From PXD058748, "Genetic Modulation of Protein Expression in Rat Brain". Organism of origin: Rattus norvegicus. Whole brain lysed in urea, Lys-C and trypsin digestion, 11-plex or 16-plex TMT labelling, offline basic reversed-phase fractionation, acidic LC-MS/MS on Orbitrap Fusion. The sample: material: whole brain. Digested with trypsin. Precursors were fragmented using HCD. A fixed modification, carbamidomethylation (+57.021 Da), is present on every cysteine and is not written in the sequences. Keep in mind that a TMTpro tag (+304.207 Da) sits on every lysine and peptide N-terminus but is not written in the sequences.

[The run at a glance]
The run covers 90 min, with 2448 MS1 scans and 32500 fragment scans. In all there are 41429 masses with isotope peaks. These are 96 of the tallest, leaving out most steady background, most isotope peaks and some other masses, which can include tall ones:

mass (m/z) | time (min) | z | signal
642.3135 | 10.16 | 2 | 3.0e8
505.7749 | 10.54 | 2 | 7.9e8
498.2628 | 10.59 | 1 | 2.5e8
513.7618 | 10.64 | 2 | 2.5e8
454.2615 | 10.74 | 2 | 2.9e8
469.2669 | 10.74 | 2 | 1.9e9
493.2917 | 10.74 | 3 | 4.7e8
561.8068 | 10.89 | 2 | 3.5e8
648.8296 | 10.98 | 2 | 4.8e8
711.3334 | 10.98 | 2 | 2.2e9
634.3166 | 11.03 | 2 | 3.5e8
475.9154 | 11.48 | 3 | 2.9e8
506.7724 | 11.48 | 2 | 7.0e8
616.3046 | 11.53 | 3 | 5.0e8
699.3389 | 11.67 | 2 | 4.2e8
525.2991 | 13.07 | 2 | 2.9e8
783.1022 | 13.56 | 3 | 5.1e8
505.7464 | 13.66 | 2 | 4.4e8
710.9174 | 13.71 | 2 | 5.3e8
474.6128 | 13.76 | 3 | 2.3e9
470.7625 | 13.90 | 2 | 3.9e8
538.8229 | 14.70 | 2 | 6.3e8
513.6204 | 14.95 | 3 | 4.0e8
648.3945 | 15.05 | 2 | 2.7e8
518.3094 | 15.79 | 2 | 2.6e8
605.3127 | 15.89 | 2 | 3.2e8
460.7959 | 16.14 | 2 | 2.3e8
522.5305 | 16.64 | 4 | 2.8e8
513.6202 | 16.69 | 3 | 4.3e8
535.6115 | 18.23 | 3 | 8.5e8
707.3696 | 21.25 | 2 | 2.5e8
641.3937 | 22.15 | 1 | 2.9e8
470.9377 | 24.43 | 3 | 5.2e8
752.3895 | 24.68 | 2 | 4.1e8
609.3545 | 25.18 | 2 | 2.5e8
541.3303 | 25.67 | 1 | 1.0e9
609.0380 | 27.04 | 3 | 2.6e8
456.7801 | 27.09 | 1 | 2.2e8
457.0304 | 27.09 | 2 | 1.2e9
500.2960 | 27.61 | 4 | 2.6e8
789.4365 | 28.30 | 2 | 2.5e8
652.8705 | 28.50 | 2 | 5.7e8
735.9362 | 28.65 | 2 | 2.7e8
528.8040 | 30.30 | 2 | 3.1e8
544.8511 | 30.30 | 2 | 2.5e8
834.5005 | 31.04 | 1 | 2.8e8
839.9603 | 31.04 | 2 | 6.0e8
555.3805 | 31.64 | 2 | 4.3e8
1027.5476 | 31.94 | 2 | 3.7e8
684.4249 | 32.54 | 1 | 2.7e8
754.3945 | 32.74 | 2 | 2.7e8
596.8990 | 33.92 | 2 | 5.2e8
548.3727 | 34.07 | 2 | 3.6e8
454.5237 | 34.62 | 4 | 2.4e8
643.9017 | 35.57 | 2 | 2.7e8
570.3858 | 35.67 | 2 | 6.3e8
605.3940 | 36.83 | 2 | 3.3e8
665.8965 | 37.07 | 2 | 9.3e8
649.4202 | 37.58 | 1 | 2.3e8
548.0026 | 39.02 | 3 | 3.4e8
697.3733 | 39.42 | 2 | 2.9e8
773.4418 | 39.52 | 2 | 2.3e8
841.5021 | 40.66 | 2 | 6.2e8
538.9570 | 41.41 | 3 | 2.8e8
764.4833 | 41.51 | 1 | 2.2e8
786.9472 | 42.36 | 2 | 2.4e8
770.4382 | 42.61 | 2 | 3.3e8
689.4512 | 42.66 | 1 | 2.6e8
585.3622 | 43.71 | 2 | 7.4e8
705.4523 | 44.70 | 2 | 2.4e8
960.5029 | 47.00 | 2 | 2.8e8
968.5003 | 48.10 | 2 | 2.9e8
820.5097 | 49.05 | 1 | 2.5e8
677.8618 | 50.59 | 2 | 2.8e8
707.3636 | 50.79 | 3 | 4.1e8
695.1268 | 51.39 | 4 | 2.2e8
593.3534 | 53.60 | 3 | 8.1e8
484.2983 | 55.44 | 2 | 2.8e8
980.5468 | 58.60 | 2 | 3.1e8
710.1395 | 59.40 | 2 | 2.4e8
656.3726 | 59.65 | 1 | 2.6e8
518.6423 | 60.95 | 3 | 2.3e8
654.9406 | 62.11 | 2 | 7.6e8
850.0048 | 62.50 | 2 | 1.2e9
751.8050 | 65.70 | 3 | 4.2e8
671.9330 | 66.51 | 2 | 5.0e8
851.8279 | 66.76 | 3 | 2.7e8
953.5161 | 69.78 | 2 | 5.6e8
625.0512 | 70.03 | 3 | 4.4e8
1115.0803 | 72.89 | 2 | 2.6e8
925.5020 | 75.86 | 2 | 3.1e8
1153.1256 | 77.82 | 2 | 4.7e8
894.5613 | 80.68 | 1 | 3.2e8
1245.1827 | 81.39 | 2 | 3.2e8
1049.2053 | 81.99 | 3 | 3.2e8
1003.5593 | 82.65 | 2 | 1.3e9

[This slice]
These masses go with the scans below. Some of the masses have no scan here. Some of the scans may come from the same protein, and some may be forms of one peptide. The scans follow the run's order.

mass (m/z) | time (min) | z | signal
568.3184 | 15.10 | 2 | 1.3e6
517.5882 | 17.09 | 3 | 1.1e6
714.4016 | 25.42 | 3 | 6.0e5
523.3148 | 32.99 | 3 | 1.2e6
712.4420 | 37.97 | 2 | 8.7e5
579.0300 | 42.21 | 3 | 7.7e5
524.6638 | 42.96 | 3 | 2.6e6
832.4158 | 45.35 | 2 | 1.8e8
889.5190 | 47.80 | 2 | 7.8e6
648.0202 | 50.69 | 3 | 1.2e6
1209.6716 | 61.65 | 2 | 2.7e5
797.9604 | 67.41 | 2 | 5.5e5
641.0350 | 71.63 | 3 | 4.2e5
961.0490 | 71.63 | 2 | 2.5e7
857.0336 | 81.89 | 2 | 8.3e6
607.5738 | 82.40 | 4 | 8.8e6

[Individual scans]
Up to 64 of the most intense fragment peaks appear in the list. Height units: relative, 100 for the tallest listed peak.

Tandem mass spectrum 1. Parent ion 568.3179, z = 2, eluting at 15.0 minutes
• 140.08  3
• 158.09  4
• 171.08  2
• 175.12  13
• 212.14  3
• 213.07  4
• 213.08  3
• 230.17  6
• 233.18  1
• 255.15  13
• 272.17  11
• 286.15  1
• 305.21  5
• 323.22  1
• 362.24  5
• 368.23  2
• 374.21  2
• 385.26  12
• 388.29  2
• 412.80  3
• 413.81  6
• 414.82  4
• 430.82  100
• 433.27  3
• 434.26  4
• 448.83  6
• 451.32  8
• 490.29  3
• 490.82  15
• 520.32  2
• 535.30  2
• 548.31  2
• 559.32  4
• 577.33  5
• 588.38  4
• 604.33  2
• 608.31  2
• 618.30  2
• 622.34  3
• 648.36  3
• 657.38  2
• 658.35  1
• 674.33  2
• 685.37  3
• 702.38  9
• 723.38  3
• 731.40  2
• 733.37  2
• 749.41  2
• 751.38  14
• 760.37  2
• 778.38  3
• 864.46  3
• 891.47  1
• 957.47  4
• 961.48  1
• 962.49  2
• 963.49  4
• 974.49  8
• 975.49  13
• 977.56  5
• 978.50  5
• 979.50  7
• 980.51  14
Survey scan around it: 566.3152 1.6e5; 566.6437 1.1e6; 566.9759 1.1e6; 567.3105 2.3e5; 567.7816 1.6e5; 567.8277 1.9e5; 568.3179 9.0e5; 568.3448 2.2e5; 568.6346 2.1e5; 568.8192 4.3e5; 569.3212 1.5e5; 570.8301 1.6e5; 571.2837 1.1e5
Peak labels: 751.38 = b4, 255.15 = y2-NH3, 175.12 = y1, 385.26 = y3, 272.17 = y2, 702.38 = y6, 305.21 = whole tag, 434.26 = b1, 158.09 = y1-NH3, 559.32 = precursor-H2O++, 864.46 = b5, 622.34 = b3, 723.38 = a4, 535.30 = b2, 733.37 = b4-H2O, 368.23 = y3-NH3, 604.33 = b3-H2O
Likeliest peptide: ETSELPR (confidence 99%)
Protein: Chloride channel CLIC-like protein 1 (Clcc1, Q9WU61)

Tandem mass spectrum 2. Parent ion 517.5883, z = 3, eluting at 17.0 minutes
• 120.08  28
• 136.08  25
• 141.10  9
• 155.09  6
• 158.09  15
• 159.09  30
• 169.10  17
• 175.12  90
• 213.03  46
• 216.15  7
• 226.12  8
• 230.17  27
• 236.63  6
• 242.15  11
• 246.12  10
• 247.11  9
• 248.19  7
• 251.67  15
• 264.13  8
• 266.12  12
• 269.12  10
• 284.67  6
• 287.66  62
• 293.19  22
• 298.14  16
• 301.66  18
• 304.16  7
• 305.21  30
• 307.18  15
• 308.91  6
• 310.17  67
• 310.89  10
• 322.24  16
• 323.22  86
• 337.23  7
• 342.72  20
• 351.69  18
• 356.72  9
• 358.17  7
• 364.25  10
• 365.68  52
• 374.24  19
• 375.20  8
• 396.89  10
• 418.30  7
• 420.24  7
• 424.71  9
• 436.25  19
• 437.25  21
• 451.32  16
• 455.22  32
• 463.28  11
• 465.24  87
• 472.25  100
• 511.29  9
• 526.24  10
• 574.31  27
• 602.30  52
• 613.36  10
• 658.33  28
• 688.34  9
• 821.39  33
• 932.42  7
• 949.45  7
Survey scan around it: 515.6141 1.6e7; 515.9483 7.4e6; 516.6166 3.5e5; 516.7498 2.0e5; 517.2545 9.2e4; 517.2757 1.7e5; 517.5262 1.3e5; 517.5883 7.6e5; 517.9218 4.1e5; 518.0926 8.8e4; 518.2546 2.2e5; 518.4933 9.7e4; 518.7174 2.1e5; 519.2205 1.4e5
Peak labels: 472.25 = y4, 175.12 = y1, 465.24 = b1, 365.68 = b3++, 602.30 = b2, 821.39 = y6, 455.22 = y4-NH3, 305.21 = whole tag, 159.09 = W immonium, 658.33 = y5, 574.31 = a2, 136.08 = Y immonium, 437.25 = a1, 301.66 = b2++, 169.10 = internal PA, 298.14 = internal PAE, 158.09 = y1-NH3, 266.12 = internal HQ, 141.10 = internal PA-CO, 375.20 = y3, 358.17 = y3-NH3, 949.45 = y7, 304.16 = y2, 932.42 = y7-NH3, 236.63 = y4++
Likeliest peptide: CHQYWPAER (confidence 99%)
Protein: Receptor-type tyrosine-protein phosphatase S (Ptprs, Q64605) (or a close relative)

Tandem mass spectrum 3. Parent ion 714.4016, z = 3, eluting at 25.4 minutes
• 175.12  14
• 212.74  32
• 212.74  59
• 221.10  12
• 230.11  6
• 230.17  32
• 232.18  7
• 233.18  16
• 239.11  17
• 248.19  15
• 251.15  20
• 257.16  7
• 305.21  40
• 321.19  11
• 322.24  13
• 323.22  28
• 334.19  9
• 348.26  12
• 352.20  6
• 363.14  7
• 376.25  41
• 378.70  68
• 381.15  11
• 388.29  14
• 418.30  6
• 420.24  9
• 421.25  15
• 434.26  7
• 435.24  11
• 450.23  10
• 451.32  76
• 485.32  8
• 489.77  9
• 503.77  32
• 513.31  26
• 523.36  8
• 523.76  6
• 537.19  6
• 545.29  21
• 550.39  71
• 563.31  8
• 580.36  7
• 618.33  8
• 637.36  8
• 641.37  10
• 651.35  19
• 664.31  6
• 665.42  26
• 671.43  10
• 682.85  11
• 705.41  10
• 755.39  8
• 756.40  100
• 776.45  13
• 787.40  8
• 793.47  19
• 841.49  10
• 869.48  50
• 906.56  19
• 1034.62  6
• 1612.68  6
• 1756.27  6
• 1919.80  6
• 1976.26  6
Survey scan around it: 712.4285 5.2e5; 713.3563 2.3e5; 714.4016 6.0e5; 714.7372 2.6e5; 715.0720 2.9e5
Peak labels: 756.40 = b4, 451.32 = y1, 550.39 = y2, 378.70 = b4++, 869.48 = b5, 376.25 = b1, 305.21 = whole tag, 503.77 = b6++, 513.31 = b2, 665.42 = y3, 545.29 = b7-H2O++, 251.15 = internal IH, 793.47 = y4, 906.56 = y5, 239.11 = internal HT, 776.45 = y4-NH3, 348.26 = a1, 221.10 = internal HT-H2O, 435.24 = b5++, 321.19 = b3++, 381.15 = internal HQD, 641.37 = b3, 841.49 = a5, 334.19 = internal IHT-H2O, 618.33 = b8++, 485.32 = a2, 787.40 = b11-H2O++, 257.16 = b2++, 352.20 = internal IHT, 1034.62 = y6, 230.11 = internal TQ
Likeliest peptide: AHQDIHTQLQDVK (confidence 99%)
Protein: Golgi integral membrane protein 4 (Golim4, Q5BJK8)

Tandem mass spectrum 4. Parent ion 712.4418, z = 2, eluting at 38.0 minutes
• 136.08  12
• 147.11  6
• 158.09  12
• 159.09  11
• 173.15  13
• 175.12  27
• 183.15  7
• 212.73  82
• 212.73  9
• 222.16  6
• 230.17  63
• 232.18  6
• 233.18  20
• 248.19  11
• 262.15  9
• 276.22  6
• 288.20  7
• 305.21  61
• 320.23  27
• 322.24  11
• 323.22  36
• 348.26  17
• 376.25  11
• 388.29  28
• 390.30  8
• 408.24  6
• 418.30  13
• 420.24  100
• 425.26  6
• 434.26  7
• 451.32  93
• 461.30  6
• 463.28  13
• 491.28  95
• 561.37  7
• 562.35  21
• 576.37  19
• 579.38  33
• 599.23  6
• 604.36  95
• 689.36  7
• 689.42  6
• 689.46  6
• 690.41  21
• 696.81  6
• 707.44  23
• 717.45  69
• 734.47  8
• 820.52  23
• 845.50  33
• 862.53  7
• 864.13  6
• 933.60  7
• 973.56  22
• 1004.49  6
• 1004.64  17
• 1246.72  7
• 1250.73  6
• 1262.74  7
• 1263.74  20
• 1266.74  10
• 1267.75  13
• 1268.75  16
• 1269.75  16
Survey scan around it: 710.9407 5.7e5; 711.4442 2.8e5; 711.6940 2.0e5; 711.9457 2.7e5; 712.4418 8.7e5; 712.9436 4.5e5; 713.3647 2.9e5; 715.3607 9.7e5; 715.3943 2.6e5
Peak labels: 420.24 = b1, 604.36 = b3, 491.28 = b2, 451.32 = y1, 717.45 = b4, 305.21 = whole tag, 845.50 = b5, 579.38 = y2, 820.52 = y4, 707.44 = y3, 973.56 = b6, 562.35 = y2-NH3, 690.41 = y3-NH3, 576.37 = a3, 1004.64 = y6, 463.28 = a2, 561.37 = y2-H2O, 933.60 = y5, 689.46 = a4, 689.42 = y3-H2O
Likeliest peptide: DALLQQK (confidence 99%)
Protein: Pyruvate dehydrogenase phosphatase regulatory subunit, mitochondrial (Pdpr, A0A8I5ZQQ3)

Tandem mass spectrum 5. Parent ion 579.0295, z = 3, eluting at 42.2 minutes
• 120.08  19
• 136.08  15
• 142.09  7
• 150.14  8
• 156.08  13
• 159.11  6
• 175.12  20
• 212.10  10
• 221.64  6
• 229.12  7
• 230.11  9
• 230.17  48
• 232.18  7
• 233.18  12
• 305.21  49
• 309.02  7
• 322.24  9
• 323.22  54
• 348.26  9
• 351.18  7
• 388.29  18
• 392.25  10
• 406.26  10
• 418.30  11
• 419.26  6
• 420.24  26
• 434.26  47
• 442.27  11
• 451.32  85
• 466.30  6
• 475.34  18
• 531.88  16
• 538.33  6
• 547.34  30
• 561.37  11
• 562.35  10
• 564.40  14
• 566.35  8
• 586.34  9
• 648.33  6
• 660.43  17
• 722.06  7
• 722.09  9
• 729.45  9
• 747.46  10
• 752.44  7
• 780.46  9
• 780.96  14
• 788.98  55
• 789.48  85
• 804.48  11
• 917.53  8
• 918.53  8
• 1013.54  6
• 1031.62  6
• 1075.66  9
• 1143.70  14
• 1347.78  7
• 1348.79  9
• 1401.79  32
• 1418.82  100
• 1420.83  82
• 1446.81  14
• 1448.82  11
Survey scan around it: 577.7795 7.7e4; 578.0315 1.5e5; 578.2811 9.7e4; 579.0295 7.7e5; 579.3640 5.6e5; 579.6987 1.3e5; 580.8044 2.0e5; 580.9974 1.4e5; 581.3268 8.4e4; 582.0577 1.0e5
Peak labels: 451.32 = y1, 305.21 = whole tag, 434.26 = b1, 547.34 = b2, 660.43 = b3, 564.40 = y2, 804.48 = b5, 406.26 = a1, 747.46 = b4, 586.34 = b8++, 729.45 = b4-H2O, 1075.66 = y7, 466.30 = y5++, 538.33 = y7++
Likeliest peptide: ELLSGPNRLK (confidence 99%)
Protein: Phosphoglucomutase-1 (Pgm1, A0ABZ3NNE4)

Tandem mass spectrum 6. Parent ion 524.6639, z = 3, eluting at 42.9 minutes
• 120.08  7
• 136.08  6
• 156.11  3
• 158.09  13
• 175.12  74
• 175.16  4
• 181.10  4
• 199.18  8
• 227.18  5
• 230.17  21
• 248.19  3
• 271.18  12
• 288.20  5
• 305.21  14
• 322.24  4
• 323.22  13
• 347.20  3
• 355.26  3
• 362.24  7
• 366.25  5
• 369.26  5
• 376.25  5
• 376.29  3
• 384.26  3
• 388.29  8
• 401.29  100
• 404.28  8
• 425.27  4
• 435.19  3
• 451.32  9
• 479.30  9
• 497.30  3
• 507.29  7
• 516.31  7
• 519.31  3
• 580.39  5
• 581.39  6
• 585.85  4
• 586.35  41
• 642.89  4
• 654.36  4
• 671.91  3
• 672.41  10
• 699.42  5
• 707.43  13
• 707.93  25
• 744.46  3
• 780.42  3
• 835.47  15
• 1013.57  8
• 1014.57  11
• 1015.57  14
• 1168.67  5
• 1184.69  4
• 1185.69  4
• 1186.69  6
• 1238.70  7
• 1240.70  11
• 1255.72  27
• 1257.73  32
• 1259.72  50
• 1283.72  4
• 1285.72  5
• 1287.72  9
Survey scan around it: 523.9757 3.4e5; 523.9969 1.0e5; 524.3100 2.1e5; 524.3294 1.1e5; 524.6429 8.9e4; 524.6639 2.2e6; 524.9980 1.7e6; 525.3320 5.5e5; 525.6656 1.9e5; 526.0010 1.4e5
Peak labels: 401.29 = y3, 175.12 = y1, 586.35 = b5++, 835.47 = y7, 305.21 = whole tag, 158.09 = y1-NH3, 271.18 = y2-NH3, 672.41 = y6, 479.30 = b3++, 199.18 = internal LI-CO, 516.31 = y4, 136.08 = Y immonium, 227.18 = internal LI, 369.26 = b1++, 288.20 = y2, 642.89 = b6++, 435.19 = internal YGVD, 384.26 = y3-NH3
Likeliest peptide: KYGVDLIR (confidence 99%)
Protein: WD repeat-containing protein 82 (Wdr82, M0R565)

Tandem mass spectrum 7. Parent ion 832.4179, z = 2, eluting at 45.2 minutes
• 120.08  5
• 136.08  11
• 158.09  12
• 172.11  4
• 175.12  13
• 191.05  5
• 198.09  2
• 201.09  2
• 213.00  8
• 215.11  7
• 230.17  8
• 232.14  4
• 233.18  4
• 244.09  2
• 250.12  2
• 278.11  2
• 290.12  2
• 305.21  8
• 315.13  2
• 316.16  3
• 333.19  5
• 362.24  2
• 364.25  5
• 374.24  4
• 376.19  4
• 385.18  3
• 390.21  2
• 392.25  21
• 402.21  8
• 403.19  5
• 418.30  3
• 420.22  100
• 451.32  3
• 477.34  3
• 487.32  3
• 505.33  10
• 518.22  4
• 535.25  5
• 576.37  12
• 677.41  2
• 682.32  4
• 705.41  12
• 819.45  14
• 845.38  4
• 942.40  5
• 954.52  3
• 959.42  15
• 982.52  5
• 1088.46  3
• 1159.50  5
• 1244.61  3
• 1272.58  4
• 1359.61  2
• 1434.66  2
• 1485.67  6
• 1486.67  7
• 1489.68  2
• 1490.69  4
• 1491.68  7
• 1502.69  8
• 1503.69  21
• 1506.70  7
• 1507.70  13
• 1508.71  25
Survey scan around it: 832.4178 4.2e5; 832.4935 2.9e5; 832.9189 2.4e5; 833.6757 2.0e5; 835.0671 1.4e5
Peak labels: 420.22 = y4, 392.25 = b1, 959.42 = y8, 819.45 = b5, 175.12 = y1, 576.37 = b3, 705.41 = b4, 158.09 = y1-NH3, 136.08 = Y immonium, 505.33 = b2, 305.21 = whole tag, 402.21 = y4-H2O, 215.11 = y2-NH3, 982.52 = b6, 1159.50 = y10, 364.25 = a1, 942.40 = y8-NH3, 120.08 = F immonium, 535.25 = y5, 403.19 = y4-NH3, 333.19 = y3, 232.14 = y2, 845.38 = y7, 682.32 = y6, 518.22 = y5-NH3, 1272.58 = y11, 477.34 = a2, 487.32 = b2-H2O, 954.52 = a6, 1088.46 = y9, 1244.61 = b8, 316.16 = y3-NH3, 250.12 = internal NY-CO, 315.13 = internal AEN, 201.09 = internal AE, 244.09 = internal EN, 677.41 = a4, 278.11 = internal NY
Likeliest peptide: SLAENYFDSTGR (confidence 99%)
Protein: Glutathione S-transferase LANCL1 (Lancl1, Q9QX69)

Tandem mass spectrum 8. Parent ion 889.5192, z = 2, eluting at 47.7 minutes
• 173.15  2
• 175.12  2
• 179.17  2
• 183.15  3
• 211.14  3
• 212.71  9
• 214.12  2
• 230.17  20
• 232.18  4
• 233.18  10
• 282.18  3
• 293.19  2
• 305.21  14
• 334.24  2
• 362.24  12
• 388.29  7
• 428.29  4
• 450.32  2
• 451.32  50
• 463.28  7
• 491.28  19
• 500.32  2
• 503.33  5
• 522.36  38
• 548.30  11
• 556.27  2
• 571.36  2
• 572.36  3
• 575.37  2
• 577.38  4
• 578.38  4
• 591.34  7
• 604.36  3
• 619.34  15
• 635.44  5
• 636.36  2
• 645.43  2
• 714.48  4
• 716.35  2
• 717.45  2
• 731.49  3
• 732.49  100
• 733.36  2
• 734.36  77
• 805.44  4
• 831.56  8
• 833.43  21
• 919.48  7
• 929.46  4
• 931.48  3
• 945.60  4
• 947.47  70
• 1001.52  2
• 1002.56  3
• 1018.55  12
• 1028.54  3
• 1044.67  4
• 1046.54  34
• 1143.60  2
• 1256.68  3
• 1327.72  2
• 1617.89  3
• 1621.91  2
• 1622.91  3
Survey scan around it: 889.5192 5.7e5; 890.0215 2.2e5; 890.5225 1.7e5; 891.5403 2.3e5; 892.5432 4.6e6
Peak labels: 732.49 = y4, 734.36 = b5, 947.47 = b7, 451.32 = y1, 522.36 = y2, 1046.54 = b8, 833.43 = b6, 491.28 = b2, 619.34 = b4, 305.21 = whole tag, 362.24 = b1, 1018.55 = a8, 548.30 = b3, 831.56 = y5, 919.48 = a7, 463.28 = a2, 591.34 = a4, 635.44 = y3, 929.46 = b7-H2O, 945.60 = y6, 1044.67 = y7, 714.48 = y4-H2O, 805.44 = a6, 211.14 = internal PL, 1256.68 = b10, 183.15 = internal PL-CO, 282.18 = internal PLA, 1028.54 = b8-H2O, 1143.60 = b9, 1327.72 = b11, 214.12 = internal VN, 716.35 = b5-H2O, 334.24 = a1
Likeliest peptide: GEGADVNVPLAK (confidence 99%)
Protein: AHNAK nucleoprotein (Ahnak, A0ABK0LFP9)

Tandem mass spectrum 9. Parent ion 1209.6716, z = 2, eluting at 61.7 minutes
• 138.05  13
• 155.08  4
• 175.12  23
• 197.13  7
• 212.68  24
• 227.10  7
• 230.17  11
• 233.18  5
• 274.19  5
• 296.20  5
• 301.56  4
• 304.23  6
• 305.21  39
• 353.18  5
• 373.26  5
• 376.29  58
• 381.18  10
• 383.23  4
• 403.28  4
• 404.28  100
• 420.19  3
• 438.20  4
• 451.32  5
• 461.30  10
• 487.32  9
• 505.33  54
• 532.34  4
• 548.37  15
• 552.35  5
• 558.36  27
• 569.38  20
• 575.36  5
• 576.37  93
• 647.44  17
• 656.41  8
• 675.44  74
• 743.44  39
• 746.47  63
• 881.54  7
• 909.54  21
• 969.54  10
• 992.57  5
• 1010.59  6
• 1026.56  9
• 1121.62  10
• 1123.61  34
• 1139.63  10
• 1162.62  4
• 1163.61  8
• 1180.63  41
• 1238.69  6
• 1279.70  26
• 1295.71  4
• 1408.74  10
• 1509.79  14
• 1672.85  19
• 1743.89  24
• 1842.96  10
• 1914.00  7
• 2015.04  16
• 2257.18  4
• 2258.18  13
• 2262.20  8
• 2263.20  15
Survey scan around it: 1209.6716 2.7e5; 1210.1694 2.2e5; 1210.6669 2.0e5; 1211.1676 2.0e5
Peak labels: 404.28 = b1, 576.37 = b3, 675.44 = b4, 746.47 = b5, 376.29 = a1, 505.33 = b2, 1180.63 = y12, 305.21 = whole tag, 743.44 = y7, 1123.61 = y11, 558.36 = b3-H2O, 1279.70 = y13, 1743.89 = y17, 175.12 = y1, 909.54 = b6, 569.38 = y5, 1672.85 = y16, 647.44 = a4, 2015.04 = y20, 548.37 = a3, 1509.79 = y15, 1408.74 = y14, 381.18 = internal PGPE, 1139.63 = b8, 969.54 = y9, 1121.62 = b8-H2O, 1842.96 = y18, 487.32 = b2-H2O, 1026.56 = y10, 656.41 = y6, 1163.61 = y12-NH3, 227.10 = internal PE, 881.54 = a6, 197.13 = internal PV, 1914.00 = y19, 1010.59 = b7, 1238.69 = b9, 552.35 = y5-NH3, 992.57 = b7-H2O, 296.20 = internal PVV, 373.26 = y3, 274.19 = y2, 1295.71 = b10, 155.08 = internal GP, 1162.62 = y12-H2O, 383.23 = internal SPVV
Likeliest peptide: VTAVAYTEVGPGPESSPVVVR (confidence 90%)
Protein: Receptor-type tyrosine-protein phosphatase S (Ptprs, Q64605)

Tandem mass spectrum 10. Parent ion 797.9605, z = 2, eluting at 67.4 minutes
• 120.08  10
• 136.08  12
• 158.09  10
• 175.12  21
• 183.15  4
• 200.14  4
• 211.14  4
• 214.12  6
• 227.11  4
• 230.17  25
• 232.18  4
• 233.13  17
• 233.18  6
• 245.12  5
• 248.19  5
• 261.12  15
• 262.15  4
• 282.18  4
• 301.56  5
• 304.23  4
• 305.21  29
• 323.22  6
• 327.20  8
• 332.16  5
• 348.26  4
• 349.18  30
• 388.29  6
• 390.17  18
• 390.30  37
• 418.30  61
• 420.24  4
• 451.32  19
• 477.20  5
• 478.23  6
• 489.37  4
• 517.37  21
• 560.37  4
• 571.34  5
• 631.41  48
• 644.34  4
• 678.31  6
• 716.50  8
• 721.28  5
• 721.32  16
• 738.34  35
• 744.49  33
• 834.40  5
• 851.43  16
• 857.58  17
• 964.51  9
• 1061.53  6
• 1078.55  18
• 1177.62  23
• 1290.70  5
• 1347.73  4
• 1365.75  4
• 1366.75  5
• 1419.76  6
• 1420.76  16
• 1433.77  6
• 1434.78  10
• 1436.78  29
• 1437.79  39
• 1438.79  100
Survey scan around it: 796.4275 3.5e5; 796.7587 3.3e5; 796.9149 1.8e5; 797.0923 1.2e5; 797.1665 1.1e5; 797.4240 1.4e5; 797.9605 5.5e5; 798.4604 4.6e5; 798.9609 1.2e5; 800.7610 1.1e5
Peak labels: 418.30 = b1, 631.41 = b3, 390.30 = a1, 738.34 = y6, 744.49 = b4, 349.18 = y3, 305.21 = whole tag, 1177.62 = y10, 175.12 = y1, 517.37 = b2, 1078.55 = y9, 390.17 = internal PYE, 857.58 = b5, 233.13 = internal PY-CO, 721.32 = y6-NH3, 851.43 = y7, 261.12 = internal PY, 136.08 = Y immonium, 158.09 = y1-NH3, 964.51 = y8, 327.20 = internal VNI, 716.50 = a4, 478.23 = y4, 1061.53 = y9-NH3, 214.12 = internal VN, 834.40 = y7-NH3, 477.20 = internal PYES, 332.16 = y3-NH3, 245.12 = y2-NH3, 211.14 = internal LP, 262.15 = y2, 183.15 = internal LP-CO, 489.37 = a2
Likeliest peptide: LVNILPYESSR (confidence 99%)
Protein: Receptor-type tyrosine-protein phosphatase S (Ptprs, Q64605)

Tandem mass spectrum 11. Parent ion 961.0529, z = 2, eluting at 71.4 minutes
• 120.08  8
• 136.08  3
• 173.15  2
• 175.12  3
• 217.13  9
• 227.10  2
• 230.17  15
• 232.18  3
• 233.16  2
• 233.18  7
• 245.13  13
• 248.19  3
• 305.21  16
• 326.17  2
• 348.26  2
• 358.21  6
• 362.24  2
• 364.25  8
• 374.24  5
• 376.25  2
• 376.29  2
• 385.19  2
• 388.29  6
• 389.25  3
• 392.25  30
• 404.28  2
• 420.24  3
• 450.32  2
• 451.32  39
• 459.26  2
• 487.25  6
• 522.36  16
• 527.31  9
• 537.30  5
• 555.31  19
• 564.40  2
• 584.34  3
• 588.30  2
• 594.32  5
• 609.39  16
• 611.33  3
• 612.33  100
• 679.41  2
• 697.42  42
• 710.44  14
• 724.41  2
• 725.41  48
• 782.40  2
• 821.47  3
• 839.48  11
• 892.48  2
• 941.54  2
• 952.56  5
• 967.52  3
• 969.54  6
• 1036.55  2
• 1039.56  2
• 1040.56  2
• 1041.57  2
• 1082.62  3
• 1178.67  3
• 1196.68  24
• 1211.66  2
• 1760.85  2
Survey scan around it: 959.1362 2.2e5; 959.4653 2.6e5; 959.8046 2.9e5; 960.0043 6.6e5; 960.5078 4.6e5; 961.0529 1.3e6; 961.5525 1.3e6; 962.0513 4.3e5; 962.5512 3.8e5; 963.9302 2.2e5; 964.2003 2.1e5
Peak labels: 612.33 = b3, 725.41 = b4, 697.42 = a4, 451.32 = y1, 392.25 = b1, 1196.68 = y8, 555.31 = b2, 522.36 = y2, 305.21 = whole tag, 609.39 = y3, 710.44 = y4, 245.13 = internal PF, 839.48 = y5, 527.31 = a2, 217.13 = internal PF-CO, 120.08 = F immonium, 364.25 = a1, 969.54 = b6, 358.21 = internal IPF, 487.25 = internal PFIE, 537.30 = b2-H2O, 952.56 = y6, 594.32 = b3-H2O, 821.47 = y5-H2O, 584.34 = a3, 1082.62 = b7, 136.08 = Y immonium, 1178.67 = y8-H2O, 941.54 = a6, 588.30 = internal PFIET, 1211.66 = b8
Likeliest peptide: SYGIPFIETSAK (confidence 99%)
Protein: GTPase NRas (Nras, Q04970) (or a close relative)

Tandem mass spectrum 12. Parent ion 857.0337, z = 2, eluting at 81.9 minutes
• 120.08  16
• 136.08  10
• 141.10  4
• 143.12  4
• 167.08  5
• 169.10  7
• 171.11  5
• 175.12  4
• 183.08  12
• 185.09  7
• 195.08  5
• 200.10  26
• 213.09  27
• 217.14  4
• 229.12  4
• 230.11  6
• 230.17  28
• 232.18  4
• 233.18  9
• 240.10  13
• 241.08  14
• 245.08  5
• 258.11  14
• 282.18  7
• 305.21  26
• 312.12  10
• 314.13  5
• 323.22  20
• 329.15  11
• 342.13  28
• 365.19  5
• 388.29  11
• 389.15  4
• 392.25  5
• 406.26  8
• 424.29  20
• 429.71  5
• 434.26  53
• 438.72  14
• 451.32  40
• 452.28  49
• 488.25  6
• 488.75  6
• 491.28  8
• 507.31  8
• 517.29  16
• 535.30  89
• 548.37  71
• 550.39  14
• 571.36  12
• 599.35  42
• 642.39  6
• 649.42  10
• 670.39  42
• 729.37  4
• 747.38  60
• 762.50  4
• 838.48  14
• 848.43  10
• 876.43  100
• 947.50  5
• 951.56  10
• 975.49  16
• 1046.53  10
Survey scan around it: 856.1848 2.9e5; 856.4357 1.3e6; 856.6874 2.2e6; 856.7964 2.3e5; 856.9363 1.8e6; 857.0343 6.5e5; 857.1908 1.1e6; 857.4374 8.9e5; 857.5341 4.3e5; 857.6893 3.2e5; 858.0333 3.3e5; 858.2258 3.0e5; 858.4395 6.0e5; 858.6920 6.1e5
Peak labels: 548.37 = y2, 452.28 = b1, 670.39 = b3, 599.35 = b2, 451.32 = y1, 305.21 = whole tag, 424.29 = a1, 120.08 = F immonium, 838.48 = b5, 571.36 = a2, 649.42 = y3, 951.56 = b6, 282.18 = internal PAI, 642.39 = a3, 762.50 = y4
Likeliest peptide: FFAPAILTPK (confidence 99%)
Protein: RAS protein activator like 1 (Rasal1, D3ZHY9)

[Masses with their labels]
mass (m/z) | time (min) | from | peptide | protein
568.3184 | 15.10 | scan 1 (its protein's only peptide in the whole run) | ETSELPR | Clcc1 (rests on one peptide)
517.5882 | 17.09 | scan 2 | CHQYWPAER | Ptprs (or a close relative)
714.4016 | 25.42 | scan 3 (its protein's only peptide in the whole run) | AHQDIHTQLQDVK | Golim4 (rests on one peptide)
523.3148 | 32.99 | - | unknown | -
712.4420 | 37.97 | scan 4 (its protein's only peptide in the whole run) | DALLQQK | Pdpr (rests on one peptide)
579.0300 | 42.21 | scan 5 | ELLSGPNRLK | Pgm1
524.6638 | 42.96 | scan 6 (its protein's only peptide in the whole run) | KYGVDLIR | Wdr82 (rests on one peptide)
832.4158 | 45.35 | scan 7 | SLAENYFDSTGR | Lancl1
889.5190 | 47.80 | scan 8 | GEGADVNVPLAK | Ahnak
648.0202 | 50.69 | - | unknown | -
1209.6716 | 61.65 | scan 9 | VTAVAYTEVGPGPESSPVVVR | Ptprs
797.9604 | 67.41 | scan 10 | LVNILPYESSR | Ptprs
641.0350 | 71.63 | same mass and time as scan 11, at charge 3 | SYGIPFIETSAK | Nras (or a close relative)
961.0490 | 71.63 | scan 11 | SYGIPFIETSAK | Nras (or a close relative)
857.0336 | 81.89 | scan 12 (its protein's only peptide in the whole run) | FFAPAILTPK | Rasal1 (rests on one peptide)
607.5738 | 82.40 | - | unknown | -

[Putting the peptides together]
- Scans 2, 9 and 10: 3 peptides of Receptor-type tyrosine-protein phosphatase S (Ptprs, Q64605). These scans cover residues 681-701, 1670-1680 and 1749-1757 of its 1907 residues. 1 of the peptides could also come from a close relative.